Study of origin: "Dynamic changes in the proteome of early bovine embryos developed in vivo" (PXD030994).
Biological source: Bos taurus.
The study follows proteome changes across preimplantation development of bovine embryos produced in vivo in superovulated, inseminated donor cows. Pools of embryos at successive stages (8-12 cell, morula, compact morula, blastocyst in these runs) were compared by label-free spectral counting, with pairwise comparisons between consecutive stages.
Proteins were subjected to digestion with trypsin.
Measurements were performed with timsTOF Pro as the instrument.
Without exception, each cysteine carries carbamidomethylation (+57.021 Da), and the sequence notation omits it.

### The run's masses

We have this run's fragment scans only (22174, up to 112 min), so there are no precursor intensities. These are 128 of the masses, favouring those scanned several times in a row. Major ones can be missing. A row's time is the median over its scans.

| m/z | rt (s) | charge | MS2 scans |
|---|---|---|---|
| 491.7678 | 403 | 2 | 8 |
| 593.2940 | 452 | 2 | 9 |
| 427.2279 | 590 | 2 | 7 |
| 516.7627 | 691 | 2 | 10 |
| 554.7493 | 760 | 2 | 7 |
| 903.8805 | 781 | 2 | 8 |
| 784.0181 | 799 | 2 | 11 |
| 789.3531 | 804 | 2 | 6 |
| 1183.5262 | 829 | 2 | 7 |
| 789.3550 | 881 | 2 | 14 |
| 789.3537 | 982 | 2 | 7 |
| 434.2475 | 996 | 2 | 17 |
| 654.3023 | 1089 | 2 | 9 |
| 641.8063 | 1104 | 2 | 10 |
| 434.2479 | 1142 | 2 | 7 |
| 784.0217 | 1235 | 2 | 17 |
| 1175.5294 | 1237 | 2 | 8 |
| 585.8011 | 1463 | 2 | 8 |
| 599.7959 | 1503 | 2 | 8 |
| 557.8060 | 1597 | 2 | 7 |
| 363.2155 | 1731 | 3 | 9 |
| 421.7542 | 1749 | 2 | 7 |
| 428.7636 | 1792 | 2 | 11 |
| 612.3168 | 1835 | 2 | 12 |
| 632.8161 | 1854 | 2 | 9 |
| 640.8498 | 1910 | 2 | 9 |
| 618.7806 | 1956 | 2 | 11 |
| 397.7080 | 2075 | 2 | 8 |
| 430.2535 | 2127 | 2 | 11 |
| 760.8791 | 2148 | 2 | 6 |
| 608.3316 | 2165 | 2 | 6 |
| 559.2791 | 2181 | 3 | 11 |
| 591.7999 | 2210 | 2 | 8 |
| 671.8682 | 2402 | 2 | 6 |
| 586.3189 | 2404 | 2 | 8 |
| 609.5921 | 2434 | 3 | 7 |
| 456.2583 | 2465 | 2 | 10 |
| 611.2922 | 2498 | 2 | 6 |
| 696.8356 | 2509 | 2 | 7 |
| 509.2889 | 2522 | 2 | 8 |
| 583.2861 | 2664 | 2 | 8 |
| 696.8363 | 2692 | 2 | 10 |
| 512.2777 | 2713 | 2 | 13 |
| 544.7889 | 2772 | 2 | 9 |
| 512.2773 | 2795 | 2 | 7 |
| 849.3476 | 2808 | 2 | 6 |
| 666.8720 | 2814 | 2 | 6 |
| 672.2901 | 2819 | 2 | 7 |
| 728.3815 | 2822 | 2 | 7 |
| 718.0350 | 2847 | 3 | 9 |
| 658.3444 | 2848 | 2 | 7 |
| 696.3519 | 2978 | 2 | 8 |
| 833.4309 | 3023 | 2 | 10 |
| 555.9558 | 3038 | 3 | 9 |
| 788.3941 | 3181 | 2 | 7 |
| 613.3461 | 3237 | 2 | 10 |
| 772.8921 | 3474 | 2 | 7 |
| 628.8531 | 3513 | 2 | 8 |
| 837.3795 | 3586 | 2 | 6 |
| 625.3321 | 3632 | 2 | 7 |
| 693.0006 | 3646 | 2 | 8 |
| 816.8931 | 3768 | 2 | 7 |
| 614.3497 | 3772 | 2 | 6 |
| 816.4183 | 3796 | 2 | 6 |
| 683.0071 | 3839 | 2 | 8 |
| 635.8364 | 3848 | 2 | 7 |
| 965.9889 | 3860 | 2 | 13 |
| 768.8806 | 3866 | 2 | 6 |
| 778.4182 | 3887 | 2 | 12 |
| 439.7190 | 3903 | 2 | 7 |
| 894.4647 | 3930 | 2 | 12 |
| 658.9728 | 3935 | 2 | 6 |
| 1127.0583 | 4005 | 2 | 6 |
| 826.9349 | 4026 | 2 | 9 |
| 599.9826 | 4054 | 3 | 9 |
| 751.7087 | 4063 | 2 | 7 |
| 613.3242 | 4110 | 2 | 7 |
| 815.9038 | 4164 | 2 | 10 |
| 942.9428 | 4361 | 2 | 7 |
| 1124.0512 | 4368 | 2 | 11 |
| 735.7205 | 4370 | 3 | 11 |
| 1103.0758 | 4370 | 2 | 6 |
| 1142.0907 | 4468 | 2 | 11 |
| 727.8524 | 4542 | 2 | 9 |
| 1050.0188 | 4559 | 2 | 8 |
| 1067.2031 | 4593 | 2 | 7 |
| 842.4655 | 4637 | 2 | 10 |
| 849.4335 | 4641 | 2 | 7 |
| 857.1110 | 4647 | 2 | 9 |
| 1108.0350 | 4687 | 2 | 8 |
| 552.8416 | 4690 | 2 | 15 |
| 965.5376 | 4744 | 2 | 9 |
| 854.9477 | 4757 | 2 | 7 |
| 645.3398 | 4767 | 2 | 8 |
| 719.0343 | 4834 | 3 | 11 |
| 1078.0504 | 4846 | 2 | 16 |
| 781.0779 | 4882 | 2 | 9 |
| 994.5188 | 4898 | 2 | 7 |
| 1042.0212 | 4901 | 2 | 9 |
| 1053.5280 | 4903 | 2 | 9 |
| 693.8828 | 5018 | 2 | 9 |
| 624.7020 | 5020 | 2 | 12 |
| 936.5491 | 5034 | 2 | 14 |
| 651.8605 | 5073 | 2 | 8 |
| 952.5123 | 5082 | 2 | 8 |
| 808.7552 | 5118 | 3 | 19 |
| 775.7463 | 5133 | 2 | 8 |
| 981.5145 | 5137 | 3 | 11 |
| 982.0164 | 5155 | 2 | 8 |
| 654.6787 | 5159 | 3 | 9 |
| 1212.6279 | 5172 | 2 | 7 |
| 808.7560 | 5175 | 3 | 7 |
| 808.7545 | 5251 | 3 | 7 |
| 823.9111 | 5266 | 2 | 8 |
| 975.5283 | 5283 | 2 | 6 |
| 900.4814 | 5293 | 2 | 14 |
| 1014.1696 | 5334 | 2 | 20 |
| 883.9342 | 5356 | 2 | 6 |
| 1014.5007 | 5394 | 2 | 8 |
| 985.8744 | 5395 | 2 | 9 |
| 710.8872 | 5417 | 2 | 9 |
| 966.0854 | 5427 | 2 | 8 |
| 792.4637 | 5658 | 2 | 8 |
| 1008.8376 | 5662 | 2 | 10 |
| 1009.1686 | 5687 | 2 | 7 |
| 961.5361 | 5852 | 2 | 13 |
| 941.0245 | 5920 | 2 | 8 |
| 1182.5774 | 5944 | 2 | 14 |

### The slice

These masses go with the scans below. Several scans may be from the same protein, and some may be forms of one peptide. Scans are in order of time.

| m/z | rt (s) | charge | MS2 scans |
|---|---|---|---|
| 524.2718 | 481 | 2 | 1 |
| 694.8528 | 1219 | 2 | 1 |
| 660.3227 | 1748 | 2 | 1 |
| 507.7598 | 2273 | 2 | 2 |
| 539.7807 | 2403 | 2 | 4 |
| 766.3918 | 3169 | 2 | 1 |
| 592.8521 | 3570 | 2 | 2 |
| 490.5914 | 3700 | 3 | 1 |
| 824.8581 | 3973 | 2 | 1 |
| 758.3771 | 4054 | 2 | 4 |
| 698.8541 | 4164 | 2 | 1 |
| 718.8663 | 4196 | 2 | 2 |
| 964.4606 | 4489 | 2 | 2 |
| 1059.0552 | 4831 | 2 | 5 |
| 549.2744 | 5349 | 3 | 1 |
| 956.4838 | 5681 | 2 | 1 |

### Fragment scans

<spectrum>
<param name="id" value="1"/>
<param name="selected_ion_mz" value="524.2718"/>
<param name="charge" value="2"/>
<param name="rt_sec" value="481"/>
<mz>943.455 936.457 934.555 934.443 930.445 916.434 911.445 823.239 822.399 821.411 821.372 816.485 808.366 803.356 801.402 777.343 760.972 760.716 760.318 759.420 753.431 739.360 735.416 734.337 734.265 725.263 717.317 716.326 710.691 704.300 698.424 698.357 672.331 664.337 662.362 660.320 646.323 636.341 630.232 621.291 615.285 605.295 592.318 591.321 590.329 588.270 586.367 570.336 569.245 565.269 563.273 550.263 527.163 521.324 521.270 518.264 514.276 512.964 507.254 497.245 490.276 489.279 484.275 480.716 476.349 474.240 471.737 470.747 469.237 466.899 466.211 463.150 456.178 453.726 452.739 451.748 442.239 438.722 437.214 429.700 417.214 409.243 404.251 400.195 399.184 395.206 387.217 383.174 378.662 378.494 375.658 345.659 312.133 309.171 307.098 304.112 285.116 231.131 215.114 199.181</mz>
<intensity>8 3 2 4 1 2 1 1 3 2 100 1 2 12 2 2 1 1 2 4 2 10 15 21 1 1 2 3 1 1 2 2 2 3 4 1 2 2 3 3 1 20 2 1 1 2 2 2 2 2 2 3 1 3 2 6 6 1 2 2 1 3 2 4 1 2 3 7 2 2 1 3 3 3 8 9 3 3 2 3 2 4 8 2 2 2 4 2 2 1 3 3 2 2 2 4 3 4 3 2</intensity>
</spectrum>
Candidate: LISESTNQR 99%
From: TMED4 protein (TMED4, A4FV10)
Fragment assignments: 821.372 is y7, 734.337 is y6, 605.295 is y5, 803.356 is y7-H2O, 518.264 is y4, 934.443 is y8, 304.112 is int(SES), 716.326 is y6-H2O, 400.195 is y3-NH3, 199.181 is a2, 417.214 is y3, 916.434 is y8-H2O, 588.270 is y5-NH3, 717.317 is y6-NH3

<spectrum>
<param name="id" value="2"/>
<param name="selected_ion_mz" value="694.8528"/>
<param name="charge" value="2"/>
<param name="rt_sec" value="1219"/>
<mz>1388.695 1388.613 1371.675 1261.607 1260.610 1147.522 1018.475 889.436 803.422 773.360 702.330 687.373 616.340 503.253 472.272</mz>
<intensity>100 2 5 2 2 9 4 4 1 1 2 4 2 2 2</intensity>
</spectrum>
Candidate: KLEESDALQEAR 99%
From: Mitochondrial import inner membrane translocase subunit TIM44 (TIMM44, E1B844)
Fragment assignments: 1388.695 is p, 1147.522 is y10, 1018.475 is y9, 889.436 is y8, 687.373 is y6, 503.253 is y4, 1261.607 is y11+i, 702.330 is b6, 1260.610 is y11, 616.340 is y5, 773.360 is b7

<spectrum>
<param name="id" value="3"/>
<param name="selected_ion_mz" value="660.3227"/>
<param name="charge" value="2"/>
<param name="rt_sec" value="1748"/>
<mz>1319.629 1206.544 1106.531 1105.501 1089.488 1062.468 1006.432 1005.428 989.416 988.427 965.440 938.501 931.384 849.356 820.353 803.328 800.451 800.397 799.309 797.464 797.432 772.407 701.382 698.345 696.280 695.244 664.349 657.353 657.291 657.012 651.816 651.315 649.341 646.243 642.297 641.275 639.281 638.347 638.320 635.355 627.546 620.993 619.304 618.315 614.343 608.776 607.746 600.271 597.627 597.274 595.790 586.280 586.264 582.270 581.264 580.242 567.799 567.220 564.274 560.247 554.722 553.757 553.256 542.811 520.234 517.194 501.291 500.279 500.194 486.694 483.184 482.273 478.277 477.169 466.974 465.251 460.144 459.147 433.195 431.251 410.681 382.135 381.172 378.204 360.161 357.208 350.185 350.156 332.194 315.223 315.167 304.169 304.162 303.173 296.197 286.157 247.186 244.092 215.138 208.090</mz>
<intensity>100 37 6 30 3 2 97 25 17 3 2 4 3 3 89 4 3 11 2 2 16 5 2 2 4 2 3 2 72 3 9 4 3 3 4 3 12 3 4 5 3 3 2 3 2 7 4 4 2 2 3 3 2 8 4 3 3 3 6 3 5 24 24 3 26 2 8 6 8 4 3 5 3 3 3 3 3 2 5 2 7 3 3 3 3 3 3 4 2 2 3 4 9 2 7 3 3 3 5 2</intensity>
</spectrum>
Candidate: LTVWYHSEER 99%
From: Extended synaptotagmin-1 (ESYT1, A0AAF6DMB5)
Fragment assignments: 1319.629 is p, 1006.432 is y7, 820.353 is y6, 657.291 is y5, 1206.544 is y9, 1105.501 is y8, 520.234 is y4, 553.757 is y8(2+)+i, 553.256 is y8(2+), 639.281 is y5-H2O, 800.397 is b6, 304.162 is y2, 410.681 is y6(2+), 296.197 is b3-H2O, 500.279 is b4, 215.138 is b2, 772.407 is a6, 482.273 is b4-H2O, 651.315 is p-H2O(2+), 803.328 is y6-NH3, 988.427 is y7-H2O, 483.184 is int(HSEE)

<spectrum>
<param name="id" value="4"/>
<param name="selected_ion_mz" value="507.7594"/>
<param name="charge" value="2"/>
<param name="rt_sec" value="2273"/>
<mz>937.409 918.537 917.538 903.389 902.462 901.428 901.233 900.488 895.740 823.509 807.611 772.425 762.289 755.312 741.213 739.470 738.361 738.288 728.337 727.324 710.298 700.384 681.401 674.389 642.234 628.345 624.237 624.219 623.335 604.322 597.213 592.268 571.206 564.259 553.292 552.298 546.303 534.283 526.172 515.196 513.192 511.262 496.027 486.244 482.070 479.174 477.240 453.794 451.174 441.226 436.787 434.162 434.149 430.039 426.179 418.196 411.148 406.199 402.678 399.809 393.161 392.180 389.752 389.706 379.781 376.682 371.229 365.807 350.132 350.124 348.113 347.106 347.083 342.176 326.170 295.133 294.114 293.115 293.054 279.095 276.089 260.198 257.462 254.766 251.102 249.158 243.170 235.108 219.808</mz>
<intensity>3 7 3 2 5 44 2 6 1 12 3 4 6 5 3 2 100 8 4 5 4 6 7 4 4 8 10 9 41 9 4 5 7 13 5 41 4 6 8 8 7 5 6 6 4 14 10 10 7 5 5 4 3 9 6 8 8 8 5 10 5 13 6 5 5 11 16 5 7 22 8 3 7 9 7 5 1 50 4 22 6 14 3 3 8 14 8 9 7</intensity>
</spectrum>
Candidate: LYDAYELK 98%
From: Annexin A5 (ANXA5, P81287)
Fragment assignments: 738.361 is y6, 901.428 is y7, 623.335 is y5, 552.298 is y4, 371.229 is y3-H2O, 260.198 is y2, 479.174 is int(DAYE), 249.158 is a2, 392.180 is b3, 243.170 is y2-NH3, 350.132 is int(YDA), 513.192 is int(YDAY), 534.283 is y4-H2O, 755.312 is b6, 727.324 is a6

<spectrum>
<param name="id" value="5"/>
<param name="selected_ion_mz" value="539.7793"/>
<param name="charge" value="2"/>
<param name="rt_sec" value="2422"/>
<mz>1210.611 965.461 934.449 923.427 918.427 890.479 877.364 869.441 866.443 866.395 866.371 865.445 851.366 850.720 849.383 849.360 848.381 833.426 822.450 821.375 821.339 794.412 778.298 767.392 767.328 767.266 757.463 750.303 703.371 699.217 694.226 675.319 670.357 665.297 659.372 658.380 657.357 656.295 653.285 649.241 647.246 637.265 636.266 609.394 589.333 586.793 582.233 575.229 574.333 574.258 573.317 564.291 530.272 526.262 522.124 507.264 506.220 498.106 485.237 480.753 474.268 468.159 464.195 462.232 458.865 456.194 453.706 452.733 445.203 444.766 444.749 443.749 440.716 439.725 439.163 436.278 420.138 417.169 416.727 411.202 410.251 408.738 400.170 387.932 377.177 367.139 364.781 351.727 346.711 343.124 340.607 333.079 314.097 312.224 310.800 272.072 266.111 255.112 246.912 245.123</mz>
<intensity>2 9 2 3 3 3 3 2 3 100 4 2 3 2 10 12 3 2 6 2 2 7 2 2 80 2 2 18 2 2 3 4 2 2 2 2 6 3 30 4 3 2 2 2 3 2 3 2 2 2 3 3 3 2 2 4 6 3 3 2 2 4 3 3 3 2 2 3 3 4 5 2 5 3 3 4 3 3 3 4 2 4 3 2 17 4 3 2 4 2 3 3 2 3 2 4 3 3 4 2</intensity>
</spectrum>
Candidate: LVVNFESDR 99%
From: Protein-glutamine gamma-glutamyltransferase 2 (TGM2, P51176)
Fragment assignments: 866.395 is y7, 767.328 is y6, 653.285 is y5, 750.303 is y6-NH3, 377.177 is y3, 849.360 is y7-NH3, 965.461 is y8, 506.220 is y4, 312.224 is b3, 848.381 is y7-H2O, 636.266 is y5-NH3

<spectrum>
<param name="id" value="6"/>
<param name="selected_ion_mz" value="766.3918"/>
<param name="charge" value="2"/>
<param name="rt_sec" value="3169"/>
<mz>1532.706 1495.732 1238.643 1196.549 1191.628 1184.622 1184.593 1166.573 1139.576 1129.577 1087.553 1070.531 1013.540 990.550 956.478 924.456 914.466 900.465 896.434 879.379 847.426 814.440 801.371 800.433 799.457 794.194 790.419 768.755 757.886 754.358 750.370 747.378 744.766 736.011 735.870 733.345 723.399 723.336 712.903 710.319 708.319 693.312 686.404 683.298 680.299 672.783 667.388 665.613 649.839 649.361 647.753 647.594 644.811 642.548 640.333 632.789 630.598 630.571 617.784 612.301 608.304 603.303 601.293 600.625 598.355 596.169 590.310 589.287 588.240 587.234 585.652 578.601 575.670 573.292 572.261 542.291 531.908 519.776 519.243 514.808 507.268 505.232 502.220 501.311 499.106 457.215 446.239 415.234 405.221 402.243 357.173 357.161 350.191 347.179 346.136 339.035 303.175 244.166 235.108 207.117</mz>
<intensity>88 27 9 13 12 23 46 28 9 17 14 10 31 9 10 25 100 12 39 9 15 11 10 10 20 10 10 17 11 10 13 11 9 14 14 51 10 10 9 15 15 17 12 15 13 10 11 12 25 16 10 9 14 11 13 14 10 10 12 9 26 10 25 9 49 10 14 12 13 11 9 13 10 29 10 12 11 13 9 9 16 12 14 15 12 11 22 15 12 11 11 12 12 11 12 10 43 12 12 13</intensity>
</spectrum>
Candidate: SFIGNVDNSPVVAGR 99%
From: F2R like trypsin receptor 1 (F2RL1, F1MPG4)
Fragment assignments: 914.466 is y9, 733.345 is b7, 598.355 is y6, 1184.593 is y12, 303.175 is y3, 1013.540 is y10, 1166.573 is y12-H2O, 601.293 is b6-NH3, 507.268 is y10(2+), 501.311 is y5, 502.220 is b5-NH3, 640.333 is y13-H2O(2+), 235.108 is b2, 402.243 is y4, 757.886 is p-NH3(2+), 667.388 is y7-H2O, 519.243 is b5

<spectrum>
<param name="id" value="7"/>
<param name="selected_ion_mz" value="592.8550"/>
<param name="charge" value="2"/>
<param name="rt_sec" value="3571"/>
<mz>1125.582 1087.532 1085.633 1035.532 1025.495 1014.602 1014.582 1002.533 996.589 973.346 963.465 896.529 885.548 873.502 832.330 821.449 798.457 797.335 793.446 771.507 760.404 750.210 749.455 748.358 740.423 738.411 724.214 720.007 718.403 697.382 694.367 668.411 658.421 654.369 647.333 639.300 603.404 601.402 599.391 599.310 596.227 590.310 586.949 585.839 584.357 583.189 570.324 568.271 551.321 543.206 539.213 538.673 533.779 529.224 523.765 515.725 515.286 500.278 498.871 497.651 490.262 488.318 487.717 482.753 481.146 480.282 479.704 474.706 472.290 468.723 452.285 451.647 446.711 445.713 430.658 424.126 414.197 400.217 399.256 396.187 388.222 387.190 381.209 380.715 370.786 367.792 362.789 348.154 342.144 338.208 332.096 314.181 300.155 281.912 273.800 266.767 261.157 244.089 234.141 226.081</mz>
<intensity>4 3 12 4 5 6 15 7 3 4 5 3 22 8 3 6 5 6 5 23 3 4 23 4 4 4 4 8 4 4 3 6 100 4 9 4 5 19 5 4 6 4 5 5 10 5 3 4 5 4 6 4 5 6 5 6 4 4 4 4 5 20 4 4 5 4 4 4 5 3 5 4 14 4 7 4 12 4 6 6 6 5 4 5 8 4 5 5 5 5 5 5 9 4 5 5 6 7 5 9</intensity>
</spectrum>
Candidate: VAENLGLLTVR 99%
From: UDP-N-acetylglucosamine--dolichyl-phosphate N-acetylglucosaminephosphotransferase (DPAGT1, Q5EA65)
Fragment assignments: 658.421 is y6, 771.507 is y7, 885.548 is y8, 488.318 is y4, 601.402 is y5, 1085.633 is y10, 414.197 is b4, 300.155 is b3, 1014.602 is y9, 396.187 is b4-H2O, 793.446 is b8-NH3, 697.382 is b7, 996.589 is y9-H2O

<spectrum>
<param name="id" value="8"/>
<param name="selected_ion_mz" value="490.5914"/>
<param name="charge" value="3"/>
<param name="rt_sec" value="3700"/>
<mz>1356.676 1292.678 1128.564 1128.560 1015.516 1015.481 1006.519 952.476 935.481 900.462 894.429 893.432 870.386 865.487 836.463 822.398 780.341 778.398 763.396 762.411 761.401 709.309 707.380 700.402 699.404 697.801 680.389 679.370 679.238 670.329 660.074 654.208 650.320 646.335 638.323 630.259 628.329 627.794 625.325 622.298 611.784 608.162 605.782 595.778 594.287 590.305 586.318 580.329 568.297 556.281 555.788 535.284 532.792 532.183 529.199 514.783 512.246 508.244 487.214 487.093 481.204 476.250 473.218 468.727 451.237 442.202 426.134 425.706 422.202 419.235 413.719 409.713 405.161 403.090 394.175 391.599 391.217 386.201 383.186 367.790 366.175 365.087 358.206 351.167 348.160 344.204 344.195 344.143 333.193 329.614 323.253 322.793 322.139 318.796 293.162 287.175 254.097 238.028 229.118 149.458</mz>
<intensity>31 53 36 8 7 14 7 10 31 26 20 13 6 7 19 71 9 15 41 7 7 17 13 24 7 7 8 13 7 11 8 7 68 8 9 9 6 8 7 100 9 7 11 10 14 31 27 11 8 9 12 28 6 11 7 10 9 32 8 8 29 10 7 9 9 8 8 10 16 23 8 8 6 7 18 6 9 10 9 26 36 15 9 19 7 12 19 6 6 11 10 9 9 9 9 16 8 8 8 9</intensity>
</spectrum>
Candidate: ILDIDHIDLAM[+15.9949]GK 99%
From: Mitochondrial import inner membrane translocase subunit TIM44 (TIMM44, E1B844)
Fragment assignments: 622.298 is y11(2+), 650.320 is y6, 1292.678 is y12-CH4SO, 763.396 is y7, 366.175 is int(IDH), 1128.564 is y10, 508.244 is y9(2+), 1356.676 is y12, 935.481 is b8, 481.204 is int(DIDH), 535.284 is y5, 586.318 is y6-CH4SO, 900.462 is y8, 351.167 is y3, 422.202 is y4, 1015.481 is y9, 555.788 is y10-H2O(2+), 670.329 is y12-NH3(2+), 358.206 is y4-CH4SO, 699.404 is y7-CH4SO, 344.143 is int(DID)

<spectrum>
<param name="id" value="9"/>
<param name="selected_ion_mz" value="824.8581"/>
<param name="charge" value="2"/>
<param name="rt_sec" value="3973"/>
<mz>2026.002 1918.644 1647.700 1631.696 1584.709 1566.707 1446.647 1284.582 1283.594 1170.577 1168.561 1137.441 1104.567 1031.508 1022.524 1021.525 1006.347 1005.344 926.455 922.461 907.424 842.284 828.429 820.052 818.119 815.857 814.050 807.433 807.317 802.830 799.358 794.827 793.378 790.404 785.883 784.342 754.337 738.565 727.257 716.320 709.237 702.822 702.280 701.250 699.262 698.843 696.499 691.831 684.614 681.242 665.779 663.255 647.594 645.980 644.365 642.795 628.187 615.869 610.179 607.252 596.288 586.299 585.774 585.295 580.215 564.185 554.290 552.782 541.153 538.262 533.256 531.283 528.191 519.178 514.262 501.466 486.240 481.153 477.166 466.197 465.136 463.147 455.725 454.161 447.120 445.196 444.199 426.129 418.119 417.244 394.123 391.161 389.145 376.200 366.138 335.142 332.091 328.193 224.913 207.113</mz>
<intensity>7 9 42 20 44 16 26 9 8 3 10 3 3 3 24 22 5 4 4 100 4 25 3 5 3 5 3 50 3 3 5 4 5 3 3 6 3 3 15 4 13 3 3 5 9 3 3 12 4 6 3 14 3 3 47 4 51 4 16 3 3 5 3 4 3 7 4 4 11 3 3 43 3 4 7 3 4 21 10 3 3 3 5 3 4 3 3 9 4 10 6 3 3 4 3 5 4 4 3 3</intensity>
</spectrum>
Candidate: SDYDM[+15.9949]VDYLNELR 99%
From: Importin subunit beta-1 (KPNB1, E1BFV0)
Fragment assignments: 922.461 is y7, 628.187 is b5, 807.433 is y6, 644.365 is y5, 531.283 is y4, 1446.647 is y11, 842.284 is b7, 1022.524 is y8+i, 1021.525 is y8, 481.153 is b4, 610.179 is b5-H2O, 727.257 is b6, 663.255 is b6-CH4SO, 709.237 is b6-H2O, 541.153 is int(DYDM[+15.9949]), 1168.561 is y9, 477.166 is int(DM[+15.9949]VD), 417.244 is y3, 699.262 is a6, 426.129 is int(YDM[+15.9949]), 1283.594 is y10, 514.262 is y4-NH3, 394.123 is int(DYD), 815.857 is p-H2O(2+), 1006.347 is b8+i, 1005.344 is b8, 1104.567 is y9-CH4SO, 463.147 is b4-H2O, 790.404 is y6-NH3

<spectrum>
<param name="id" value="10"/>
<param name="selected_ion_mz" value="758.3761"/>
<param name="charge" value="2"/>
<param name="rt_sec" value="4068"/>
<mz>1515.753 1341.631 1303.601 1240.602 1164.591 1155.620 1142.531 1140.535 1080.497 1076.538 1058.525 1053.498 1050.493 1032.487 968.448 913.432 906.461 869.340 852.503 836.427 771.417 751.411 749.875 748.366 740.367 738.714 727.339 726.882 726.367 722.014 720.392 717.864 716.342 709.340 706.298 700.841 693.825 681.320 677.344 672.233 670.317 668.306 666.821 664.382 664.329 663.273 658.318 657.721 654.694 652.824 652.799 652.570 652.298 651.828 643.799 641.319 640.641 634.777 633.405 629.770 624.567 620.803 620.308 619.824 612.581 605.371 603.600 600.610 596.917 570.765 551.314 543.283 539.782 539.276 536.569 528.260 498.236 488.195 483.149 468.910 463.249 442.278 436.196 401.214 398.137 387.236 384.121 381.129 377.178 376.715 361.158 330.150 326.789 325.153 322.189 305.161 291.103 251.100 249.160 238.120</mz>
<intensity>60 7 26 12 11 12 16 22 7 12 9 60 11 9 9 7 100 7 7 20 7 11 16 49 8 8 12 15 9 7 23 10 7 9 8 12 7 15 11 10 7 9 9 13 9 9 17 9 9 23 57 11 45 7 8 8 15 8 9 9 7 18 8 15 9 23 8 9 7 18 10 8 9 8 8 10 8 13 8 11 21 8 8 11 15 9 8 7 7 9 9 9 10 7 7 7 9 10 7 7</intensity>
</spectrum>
Candidate: VIYSM[+15.9949]ADDGLLFR 99%
From: Cationic amino acid transporter C-terminal domain-containing protein (LOC504861, G3X758)
Fragment assignments: 906.461 is y8, 1053.498 is y9, 652.799 is y11(2+)+i, 652.298 is y11(2+), 1303.601 is y11, 605.371 is y5, 720.392 is y6, 1140.535 is y10, 463.249 is b4, 570.765 is y10(2+), 749.875 is p-NH3(2+), 681.320 is b6, 398.137 is int(YSM[+15.9949]), 305.161 is y2-NH3, 322.189 is y2, 1341.631 is b12

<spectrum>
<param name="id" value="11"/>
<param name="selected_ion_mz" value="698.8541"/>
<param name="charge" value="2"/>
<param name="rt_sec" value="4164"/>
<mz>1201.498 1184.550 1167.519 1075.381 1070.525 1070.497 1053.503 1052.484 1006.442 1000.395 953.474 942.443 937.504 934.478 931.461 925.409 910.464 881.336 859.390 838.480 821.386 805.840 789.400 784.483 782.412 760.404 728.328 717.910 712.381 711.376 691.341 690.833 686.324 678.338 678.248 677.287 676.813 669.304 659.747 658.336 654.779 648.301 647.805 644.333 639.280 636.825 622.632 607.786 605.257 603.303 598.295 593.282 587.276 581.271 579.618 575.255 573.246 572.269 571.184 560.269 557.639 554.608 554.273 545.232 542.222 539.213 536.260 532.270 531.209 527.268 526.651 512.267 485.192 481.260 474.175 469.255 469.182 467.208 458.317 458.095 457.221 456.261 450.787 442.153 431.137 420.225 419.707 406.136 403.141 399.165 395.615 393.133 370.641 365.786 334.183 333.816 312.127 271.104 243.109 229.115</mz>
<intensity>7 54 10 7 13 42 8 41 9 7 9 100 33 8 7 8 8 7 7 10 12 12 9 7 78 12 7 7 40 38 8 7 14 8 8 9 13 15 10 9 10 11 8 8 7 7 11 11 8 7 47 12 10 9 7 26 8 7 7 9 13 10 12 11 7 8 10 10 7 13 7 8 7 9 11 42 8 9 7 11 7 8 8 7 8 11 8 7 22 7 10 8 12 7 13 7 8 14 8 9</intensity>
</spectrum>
Candidate: LVNQCALEFFR 99%
From: NADH dehydrogenase [ubiquinone] 1 alpha subcomplex subunit 8 (NDUFA8, P42029)
Fragment assignments: 942.443 is y7, 782.412 is y6, 1184.550 is y9, 598.295 is y4, 469.255 is y3, 1070.497 is y8, 1052.484 is y8-H2O, 711.376 is y5, 669.304 is b6-NH3, 686.324 is b6, 474.175 is int(NQCA), 1167.519 is y9-NH3, 581.271 is y4-NH3, 925.409 is y7-NH3

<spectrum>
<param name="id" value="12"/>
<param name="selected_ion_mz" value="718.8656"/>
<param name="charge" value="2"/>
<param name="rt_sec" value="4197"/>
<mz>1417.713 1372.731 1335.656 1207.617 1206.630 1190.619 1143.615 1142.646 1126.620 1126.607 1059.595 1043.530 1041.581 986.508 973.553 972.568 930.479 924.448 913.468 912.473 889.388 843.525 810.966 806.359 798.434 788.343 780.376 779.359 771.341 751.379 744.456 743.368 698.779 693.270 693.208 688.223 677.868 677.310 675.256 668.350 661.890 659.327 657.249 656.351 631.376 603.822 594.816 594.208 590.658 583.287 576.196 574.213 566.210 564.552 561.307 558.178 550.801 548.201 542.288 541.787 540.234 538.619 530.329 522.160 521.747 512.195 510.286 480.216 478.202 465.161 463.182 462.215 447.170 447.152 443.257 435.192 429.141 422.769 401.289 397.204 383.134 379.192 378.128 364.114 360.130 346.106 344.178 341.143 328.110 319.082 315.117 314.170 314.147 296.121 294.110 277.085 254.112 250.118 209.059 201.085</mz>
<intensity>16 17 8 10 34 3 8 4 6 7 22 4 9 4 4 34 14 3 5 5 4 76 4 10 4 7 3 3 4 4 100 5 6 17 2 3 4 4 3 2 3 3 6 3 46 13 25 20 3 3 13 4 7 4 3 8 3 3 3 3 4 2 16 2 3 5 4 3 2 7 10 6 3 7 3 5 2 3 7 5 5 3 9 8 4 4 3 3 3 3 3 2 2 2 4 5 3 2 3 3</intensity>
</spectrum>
Candidate: TEM[+15.9949]SEVLTEILR 99%
From: Mitochondrial import inner membrane translocase subunit TIM44 (TIMM44, E1B844)
Fragment assignments: 744.456 is y6, 843.525 is y7, 631.376 is y5, 972.568 is y8, 1206.630 is y10, 594.816 is y10-H2O(2+), 1059.595 is y9, 594.208 is b5, 693.270 is b6, 530.329 is y4, 576.196 is b5-H2O, 603.822 is y10(2+), 806.359 is b7, 463.182 is int(M[+15.9949]SEV), 1041.581 is y9-H2O, 378.128 is b3, 1335.656 is y11, 364.114 is int(EM[+15.9949]S), 447.152 is b4-H2O, 401.289 is y3, 566.210 is a5, 788.343 is b7-H2O, 465.161 is b4, 277.085 is int(EM[+15.9949]), 889.388 is b8-H2O, 346.106 is int(EM[+15.9949]S-H2O), 675.256 is b6-H2O, 344.178 is int(LTE), 659.327 is y11-H2O(2+), 668.350 is y11(2+)

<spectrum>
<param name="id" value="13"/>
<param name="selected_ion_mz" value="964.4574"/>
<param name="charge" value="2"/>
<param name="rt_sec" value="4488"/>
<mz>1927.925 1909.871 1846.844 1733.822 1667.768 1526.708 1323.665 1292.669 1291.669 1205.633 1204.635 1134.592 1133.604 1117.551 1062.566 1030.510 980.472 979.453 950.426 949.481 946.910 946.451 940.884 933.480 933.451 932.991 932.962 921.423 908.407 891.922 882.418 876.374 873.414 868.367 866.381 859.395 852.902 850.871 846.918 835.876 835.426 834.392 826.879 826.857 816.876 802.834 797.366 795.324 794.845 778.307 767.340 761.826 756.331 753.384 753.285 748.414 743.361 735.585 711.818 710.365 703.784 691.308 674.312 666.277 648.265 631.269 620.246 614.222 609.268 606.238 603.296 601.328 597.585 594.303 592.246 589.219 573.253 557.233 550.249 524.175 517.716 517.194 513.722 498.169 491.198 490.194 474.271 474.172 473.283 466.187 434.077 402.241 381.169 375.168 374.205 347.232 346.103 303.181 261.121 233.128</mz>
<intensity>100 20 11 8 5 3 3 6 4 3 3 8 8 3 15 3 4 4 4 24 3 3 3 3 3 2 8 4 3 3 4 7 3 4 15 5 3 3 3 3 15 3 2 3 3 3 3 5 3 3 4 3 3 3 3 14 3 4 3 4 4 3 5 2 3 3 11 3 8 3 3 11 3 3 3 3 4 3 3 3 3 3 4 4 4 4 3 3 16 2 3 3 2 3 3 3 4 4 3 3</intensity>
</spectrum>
Candidate: LM[+15.9949]NDFSAALNSFQAVQR 90%
From: Syntaxin-12 (STX12, A7MAZ2)
Fragment assignments: 1927.925 is p, 949.481 is y8, 473.283 is y4, 866.381 is b8, 1062.566 is y9, 835.426 is y7, 748.414 is y6, 620.246 is b5-NH3, 1133.604 is y10, 1292.669 is y12+i, 795.324 is b7, 303.181 is y2, 979.453 is b9, 767.340 is a7, 1291.669 is y12, 490.194 is b4, 1205.633 is y11+i, 402.241 is y3, 594.303 is y11-NH3(2+), 375.168 is b3, 778.307 is b7-NH3, 233.128 is a2, 1526.708 is b14, 1204.635 is y11

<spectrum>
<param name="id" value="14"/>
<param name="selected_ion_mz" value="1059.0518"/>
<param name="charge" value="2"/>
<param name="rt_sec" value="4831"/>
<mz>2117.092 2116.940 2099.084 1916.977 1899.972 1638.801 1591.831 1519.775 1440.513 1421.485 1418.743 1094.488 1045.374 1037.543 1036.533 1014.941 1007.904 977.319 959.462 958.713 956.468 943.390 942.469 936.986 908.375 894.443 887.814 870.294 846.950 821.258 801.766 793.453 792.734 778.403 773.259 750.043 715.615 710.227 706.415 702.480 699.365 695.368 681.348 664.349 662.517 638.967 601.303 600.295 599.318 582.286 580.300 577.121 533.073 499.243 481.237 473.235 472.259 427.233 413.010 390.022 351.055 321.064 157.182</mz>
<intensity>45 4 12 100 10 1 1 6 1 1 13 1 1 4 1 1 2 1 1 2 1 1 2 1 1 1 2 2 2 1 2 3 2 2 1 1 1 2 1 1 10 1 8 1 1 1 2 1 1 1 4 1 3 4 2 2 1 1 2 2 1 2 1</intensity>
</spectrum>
Candidate: TVPQTATPVWNESASFLIR 90%
From: Extended synaptotagmin-1 (ESYT1, A0AAF6DMB5)
Fragment assignments: 1916.977 is y17, 2117.092 is p, 1418.743 is y12, 1899.972 is y17-NH3, 699.365 is b7, 681.348 is b7-H2O, 1519.775 is y13, 580.300 is b6-H2O, 793.453 is y7, 778.403 is b8-H2O, 1036.533 is y9, 706.415 is y6

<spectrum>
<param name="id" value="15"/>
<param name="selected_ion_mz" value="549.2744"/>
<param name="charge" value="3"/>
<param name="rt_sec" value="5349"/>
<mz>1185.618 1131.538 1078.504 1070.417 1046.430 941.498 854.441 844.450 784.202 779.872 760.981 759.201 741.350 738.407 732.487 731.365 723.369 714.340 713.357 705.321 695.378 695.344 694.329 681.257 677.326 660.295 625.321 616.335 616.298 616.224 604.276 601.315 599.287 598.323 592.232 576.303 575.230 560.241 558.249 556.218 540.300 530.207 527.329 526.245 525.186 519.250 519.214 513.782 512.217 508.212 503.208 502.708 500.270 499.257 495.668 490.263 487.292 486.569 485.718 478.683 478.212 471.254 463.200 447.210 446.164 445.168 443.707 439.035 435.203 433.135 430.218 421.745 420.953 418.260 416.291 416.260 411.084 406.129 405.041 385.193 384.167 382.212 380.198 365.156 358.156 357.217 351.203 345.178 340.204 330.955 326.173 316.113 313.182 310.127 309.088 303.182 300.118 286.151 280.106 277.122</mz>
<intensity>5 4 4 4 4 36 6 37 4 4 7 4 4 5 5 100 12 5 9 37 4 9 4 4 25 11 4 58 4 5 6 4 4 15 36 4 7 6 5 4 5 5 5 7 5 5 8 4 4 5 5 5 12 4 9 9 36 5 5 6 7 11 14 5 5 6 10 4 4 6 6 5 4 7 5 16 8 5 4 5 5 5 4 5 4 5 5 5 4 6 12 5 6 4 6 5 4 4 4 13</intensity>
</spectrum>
Candidate: FEWELPLDEALQR 99%
From: Extended synaptotagmin-1 (ESYT1, A0AAF6DMB5)
Fragment assignments: 731.365 is y6, 616.335 is y5, 705.321 is b5, 844.450 is y7, 487.292 is y4, 592.232 is b4, 941.498 is y8, 677.326 is a5, 416.260 is y3, 598.323 is y5-H2O, 463.200 is b3, 277.122 is b2, 471.254 is y8(2+), 713.357 is y6-H2O, 526.245 is int(PLDEA), 445.168 is int(EWE), 714.340 is y6-NH3, 303.182 is y2, 316.113 is int(DEA), 286.151 is y2-NH3, 435.203 is a3

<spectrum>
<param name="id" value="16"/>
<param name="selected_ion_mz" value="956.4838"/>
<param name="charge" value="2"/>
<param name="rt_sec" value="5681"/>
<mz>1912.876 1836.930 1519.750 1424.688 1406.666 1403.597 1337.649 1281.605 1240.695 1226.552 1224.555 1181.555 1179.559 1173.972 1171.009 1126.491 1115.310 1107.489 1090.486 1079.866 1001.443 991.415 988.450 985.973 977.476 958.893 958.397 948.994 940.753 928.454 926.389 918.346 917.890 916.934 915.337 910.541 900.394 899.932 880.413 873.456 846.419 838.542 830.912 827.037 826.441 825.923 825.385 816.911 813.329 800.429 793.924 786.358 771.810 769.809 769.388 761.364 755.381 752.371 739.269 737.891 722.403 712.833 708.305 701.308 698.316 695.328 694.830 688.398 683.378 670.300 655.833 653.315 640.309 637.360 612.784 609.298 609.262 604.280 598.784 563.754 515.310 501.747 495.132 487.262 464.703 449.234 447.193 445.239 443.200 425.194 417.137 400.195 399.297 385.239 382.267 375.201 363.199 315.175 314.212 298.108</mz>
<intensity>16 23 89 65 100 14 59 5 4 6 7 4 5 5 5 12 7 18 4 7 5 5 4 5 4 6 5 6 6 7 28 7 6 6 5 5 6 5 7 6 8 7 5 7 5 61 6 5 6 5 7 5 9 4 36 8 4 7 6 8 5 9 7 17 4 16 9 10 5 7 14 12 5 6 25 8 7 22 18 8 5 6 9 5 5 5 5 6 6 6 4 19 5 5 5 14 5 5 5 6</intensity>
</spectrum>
Candidate: RGADPGM[+15.9949]PEPTVLSLLWG 90%
From: Mitochondrial import receptor subunit TOM7 homolog (TOMM7, Q2KI08)
Fragment assignments: 1406.666 is b14-H2O, 1519.750 is b15-H2O, 1424.688 is b14, 825.923 is b16(2+), 1337.649 is b13, 769.388 is b15(2+), 612.784 is b12(2+), 1836.930 is b17, 604.280 is b12-NH3(2+), 400.195 is b4, 1107.489 is b11-H2O, 701.308 is b7, 375.201 is y3, 688.398 is y6, 712.833 is b14(2+), 1224.555 is b12, 816.911 is b16-H2O(2+)

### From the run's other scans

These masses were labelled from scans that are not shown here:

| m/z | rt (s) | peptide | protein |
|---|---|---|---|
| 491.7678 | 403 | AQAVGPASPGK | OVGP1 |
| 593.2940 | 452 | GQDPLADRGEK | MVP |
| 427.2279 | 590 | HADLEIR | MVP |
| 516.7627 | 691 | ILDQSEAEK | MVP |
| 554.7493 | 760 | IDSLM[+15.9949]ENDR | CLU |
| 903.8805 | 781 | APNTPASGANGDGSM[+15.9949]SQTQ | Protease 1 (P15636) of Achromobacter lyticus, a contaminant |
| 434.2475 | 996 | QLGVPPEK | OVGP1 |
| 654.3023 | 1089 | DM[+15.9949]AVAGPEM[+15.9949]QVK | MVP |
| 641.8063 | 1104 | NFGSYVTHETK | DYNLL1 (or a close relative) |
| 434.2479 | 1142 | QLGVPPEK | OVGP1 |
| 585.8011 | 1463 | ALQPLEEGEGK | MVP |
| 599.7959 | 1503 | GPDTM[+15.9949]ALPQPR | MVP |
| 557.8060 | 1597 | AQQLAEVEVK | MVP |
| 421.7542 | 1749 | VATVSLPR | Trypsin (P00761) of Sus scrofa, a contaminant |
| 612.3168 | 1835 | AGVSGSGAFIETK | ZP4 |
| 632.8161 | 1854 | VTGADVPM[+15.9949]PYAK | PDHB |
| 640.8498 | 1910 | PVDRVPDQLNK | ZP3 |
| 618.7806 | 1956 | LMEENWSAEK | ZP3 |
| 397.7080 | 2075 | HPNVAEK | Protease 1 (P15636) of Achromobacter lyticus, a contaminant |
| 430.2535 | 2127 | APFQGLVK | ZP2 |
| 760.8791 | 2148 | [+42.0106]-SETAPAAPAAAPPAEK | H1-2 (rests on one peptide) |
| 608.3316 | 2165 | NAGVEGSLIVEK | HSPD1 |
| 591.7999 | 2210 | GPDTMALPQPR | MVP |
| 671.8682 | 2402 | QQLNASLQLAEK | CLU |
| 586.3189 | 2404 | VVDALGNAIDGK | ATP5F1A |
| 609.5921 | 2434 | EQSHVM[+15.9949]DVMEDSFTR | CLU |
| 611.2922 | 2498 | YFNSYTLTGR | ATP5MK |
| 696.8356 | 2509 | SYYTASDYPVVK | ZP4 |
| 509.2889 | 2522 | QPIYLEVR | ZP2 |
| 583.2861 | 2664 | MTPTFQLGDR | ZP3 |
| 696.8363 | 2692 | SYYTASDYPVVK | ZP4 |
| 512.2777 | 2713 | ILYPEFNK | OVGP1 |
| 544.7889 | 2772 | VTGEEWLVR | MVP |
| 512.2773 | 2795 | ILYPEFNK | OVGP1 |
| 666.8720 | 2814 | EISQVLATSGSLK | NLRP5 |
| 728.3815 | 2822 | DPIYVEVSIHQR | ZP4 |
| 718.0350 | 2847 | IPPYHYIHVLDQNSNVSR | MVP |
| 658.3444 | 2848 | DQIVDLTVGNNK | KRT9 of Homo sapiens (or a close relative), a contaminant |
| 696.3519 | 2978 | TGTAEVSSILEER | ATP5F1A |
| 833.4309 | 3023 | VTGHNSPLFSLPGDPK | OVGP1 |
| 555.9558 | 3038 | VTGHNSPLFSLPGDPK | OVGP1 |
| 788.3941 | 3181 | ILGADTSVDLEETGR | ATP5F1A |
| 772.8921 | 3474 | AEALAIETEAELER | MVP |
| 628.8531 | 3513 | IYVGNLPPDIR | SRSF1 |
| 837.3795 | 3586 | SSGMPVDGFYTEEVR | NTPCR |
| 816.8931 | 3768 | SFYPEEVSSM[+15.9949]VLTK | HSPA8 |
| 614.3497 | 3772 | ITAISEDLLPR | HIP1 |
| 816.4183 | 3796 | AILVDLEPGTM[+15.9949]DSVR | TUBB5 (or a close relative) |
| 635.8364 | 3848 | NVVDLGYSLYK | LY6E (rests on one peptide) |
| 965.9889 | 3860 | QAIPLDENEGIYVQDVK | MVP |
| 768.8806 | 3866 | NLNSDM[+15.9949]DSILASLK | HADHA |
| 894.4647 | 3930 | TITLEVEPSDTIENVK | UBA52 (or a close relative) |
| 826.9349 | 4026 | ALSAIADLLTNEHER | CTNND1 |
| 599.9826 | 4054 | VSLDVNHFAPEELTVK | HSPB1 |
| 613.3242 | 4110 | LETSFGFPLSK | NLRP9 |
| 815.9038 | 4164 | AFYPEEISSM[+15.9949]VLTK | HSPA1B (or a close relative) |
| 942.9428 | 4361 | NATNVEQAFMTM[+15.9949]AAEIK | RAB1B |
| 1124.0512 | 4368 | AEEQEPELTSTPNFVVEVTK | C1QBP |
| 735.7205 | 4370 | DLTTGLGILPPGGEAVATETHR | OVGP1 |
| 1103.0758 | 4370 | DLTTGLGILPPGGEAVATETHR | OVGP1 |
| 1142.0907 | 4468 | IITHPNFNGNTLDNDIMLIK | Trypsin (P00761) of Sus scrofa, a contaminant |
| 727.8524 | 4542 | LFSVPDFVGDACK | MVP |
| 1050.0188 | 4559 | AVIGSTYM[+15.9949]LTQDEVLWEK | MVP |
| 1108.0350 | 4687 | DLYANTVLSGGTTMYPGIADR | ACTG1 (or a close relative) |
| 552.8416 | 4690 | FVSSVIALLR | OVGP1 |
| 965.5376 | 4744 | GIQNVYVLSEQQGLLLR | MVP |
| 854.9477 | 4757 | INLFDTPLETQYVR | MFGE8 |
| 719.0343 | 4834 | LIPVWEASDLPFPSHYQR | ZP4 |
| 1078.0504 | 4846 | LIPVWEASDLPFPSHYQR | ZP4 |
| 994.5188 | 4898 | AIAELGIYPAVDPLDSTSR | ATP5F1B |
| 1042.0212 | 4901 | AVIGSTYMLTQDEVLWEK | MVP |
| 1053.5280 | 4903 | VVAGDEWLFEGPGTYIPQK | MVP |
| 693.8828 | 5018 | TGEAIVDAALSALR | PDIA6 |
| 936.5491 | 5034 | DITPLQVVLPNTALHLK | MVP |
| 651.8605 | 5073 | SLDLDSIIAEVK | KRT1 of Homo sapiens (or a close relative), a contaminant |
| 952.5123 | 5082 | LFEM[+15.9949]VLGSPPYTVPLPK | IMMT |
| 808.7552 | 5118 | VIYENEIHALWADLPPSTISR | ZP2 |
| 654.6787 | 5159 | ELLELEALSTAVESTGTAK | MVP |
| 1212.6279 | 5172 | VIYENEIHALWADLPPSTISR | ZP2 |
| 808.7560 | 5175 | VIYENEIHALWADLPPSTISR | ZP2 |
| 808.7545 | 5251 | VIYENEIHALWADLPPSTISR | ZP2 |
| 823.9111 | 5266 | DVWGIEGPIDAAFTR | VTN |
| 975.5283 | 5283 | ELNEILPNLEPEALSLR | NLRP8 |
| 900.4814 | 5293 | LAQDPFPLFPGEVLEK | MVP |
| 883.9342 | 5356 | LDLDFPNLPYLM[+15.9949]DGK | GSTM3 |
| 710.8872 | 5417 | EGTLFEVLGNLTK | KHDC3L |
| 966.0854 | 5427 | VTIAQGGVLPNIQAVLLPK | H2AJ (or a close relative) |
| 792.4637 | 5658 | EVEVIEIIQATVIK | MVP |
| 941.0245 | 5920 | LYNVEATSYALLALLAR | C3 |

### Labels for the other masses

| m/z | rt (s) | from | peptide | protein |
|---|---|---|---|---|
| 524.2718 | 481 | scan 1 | LISESTNQR | TMED4 |
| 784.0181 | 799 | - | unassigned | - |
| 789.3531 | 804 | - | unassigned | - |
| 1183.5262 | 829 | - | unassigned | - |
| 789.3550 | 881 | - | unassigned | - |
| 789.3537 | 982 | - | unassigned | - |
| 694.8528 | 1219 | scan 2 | KLEESDALQEAR | TIMM44 |
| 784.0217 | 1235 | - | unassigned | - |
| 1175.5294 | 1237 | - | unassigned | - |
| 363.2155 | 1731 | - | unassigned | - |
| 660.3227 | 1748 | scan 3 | LTVWYHSEER | ESYT1 |
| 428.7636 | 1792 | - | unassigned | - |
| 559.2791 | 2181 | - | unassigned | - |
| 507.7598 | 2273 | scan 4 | LYDAYELK | ANXA5 |
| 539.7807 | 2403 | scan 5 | LVVNFESDR | TGM2 |
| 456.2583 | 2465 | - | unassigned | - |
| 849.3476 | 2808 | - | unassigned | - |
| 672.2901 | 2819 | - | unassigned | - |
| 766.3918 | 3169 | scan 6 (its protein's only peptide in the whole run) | SFIGNVDNSPVVAGR | F2RL1 (rests on one peptide) |
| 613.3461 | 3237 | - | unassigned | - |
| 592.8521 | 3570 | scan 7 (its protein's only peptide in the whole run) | VAENLGLLTVR | DPAGT1 (rests on one peptide) |
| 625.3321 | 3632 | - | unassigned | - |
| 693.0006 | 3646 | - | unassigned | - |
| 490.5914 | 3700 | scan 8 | ILDIDHIDLAM[+15.9949]GK | TIMM44 |
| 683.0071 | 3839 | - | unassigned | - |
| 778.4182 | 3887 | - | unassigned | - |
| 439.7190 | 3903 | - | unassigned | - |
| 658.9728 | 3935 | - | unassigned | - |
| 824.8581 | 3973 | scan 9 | SDYDM[+15.9949]VDYLNELR | KPNB1 |
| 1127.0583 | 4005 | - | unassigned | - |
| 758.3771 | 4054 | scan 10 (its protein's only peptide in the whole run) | VIYSM[+15.9949]ADDGLLFR | Cationic amino acid transporter C-terminal domain-containing protein (G3X758) (rests on one peptide) |
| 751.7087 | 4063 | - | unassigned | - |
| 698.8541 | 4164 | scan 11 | LVNQCALEFFR | NDUFA8 |
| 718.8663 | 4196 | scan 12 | TEM[+15.9949]SEVLTEILR | TIMM44 |
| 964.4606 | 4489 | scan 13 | LM[+15.9949]NDFSAALNSFQAVQR | STX12 |
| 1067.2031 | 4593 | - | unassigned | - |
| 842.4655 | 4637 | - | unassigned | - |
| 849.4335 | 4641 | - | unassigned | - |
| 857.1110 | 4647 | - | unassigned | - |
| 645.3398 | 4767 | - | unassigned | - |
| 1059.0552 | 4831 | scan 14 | TVPQTATPVWNESASFLIR | ESYT1 |
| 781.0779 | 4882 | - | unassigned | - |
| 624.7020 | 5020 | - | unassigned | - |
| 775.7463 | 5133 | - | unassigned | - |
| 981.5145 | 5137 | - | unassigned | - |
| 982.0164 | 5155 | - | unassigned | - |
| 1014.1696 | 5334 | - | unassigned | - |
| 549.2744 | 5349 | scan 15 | FEWELPLDEALQR | ESYT1 |
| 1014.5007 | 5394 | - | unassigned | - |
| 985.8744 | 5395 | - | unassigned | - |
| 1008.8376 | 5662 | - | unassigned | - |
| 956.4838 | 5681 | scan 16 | RGADPGM[+15.9949]PEPTVLSLLWG | TOMM7 |
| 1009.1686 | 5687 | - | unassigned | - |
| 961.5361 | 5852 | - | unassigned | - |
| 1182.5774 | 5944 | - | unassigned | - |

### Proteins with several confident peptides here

- Scans 2, 8 and 12: 3 peptides of Mitochondrial import inner membrane translocase subunit TIM44 (TIMM44, E1B844). These scans cover residues 92-103, 296-307 and 371-383 of its 459 residues.
- Scans 3, 14 and 15: 3 peptides of Extended synaptotagmin-1 (ESYT1, A0AAF6DMB5). These scans cover residues 849-867, 989-998 and 1053-1065 of its 1116 residues.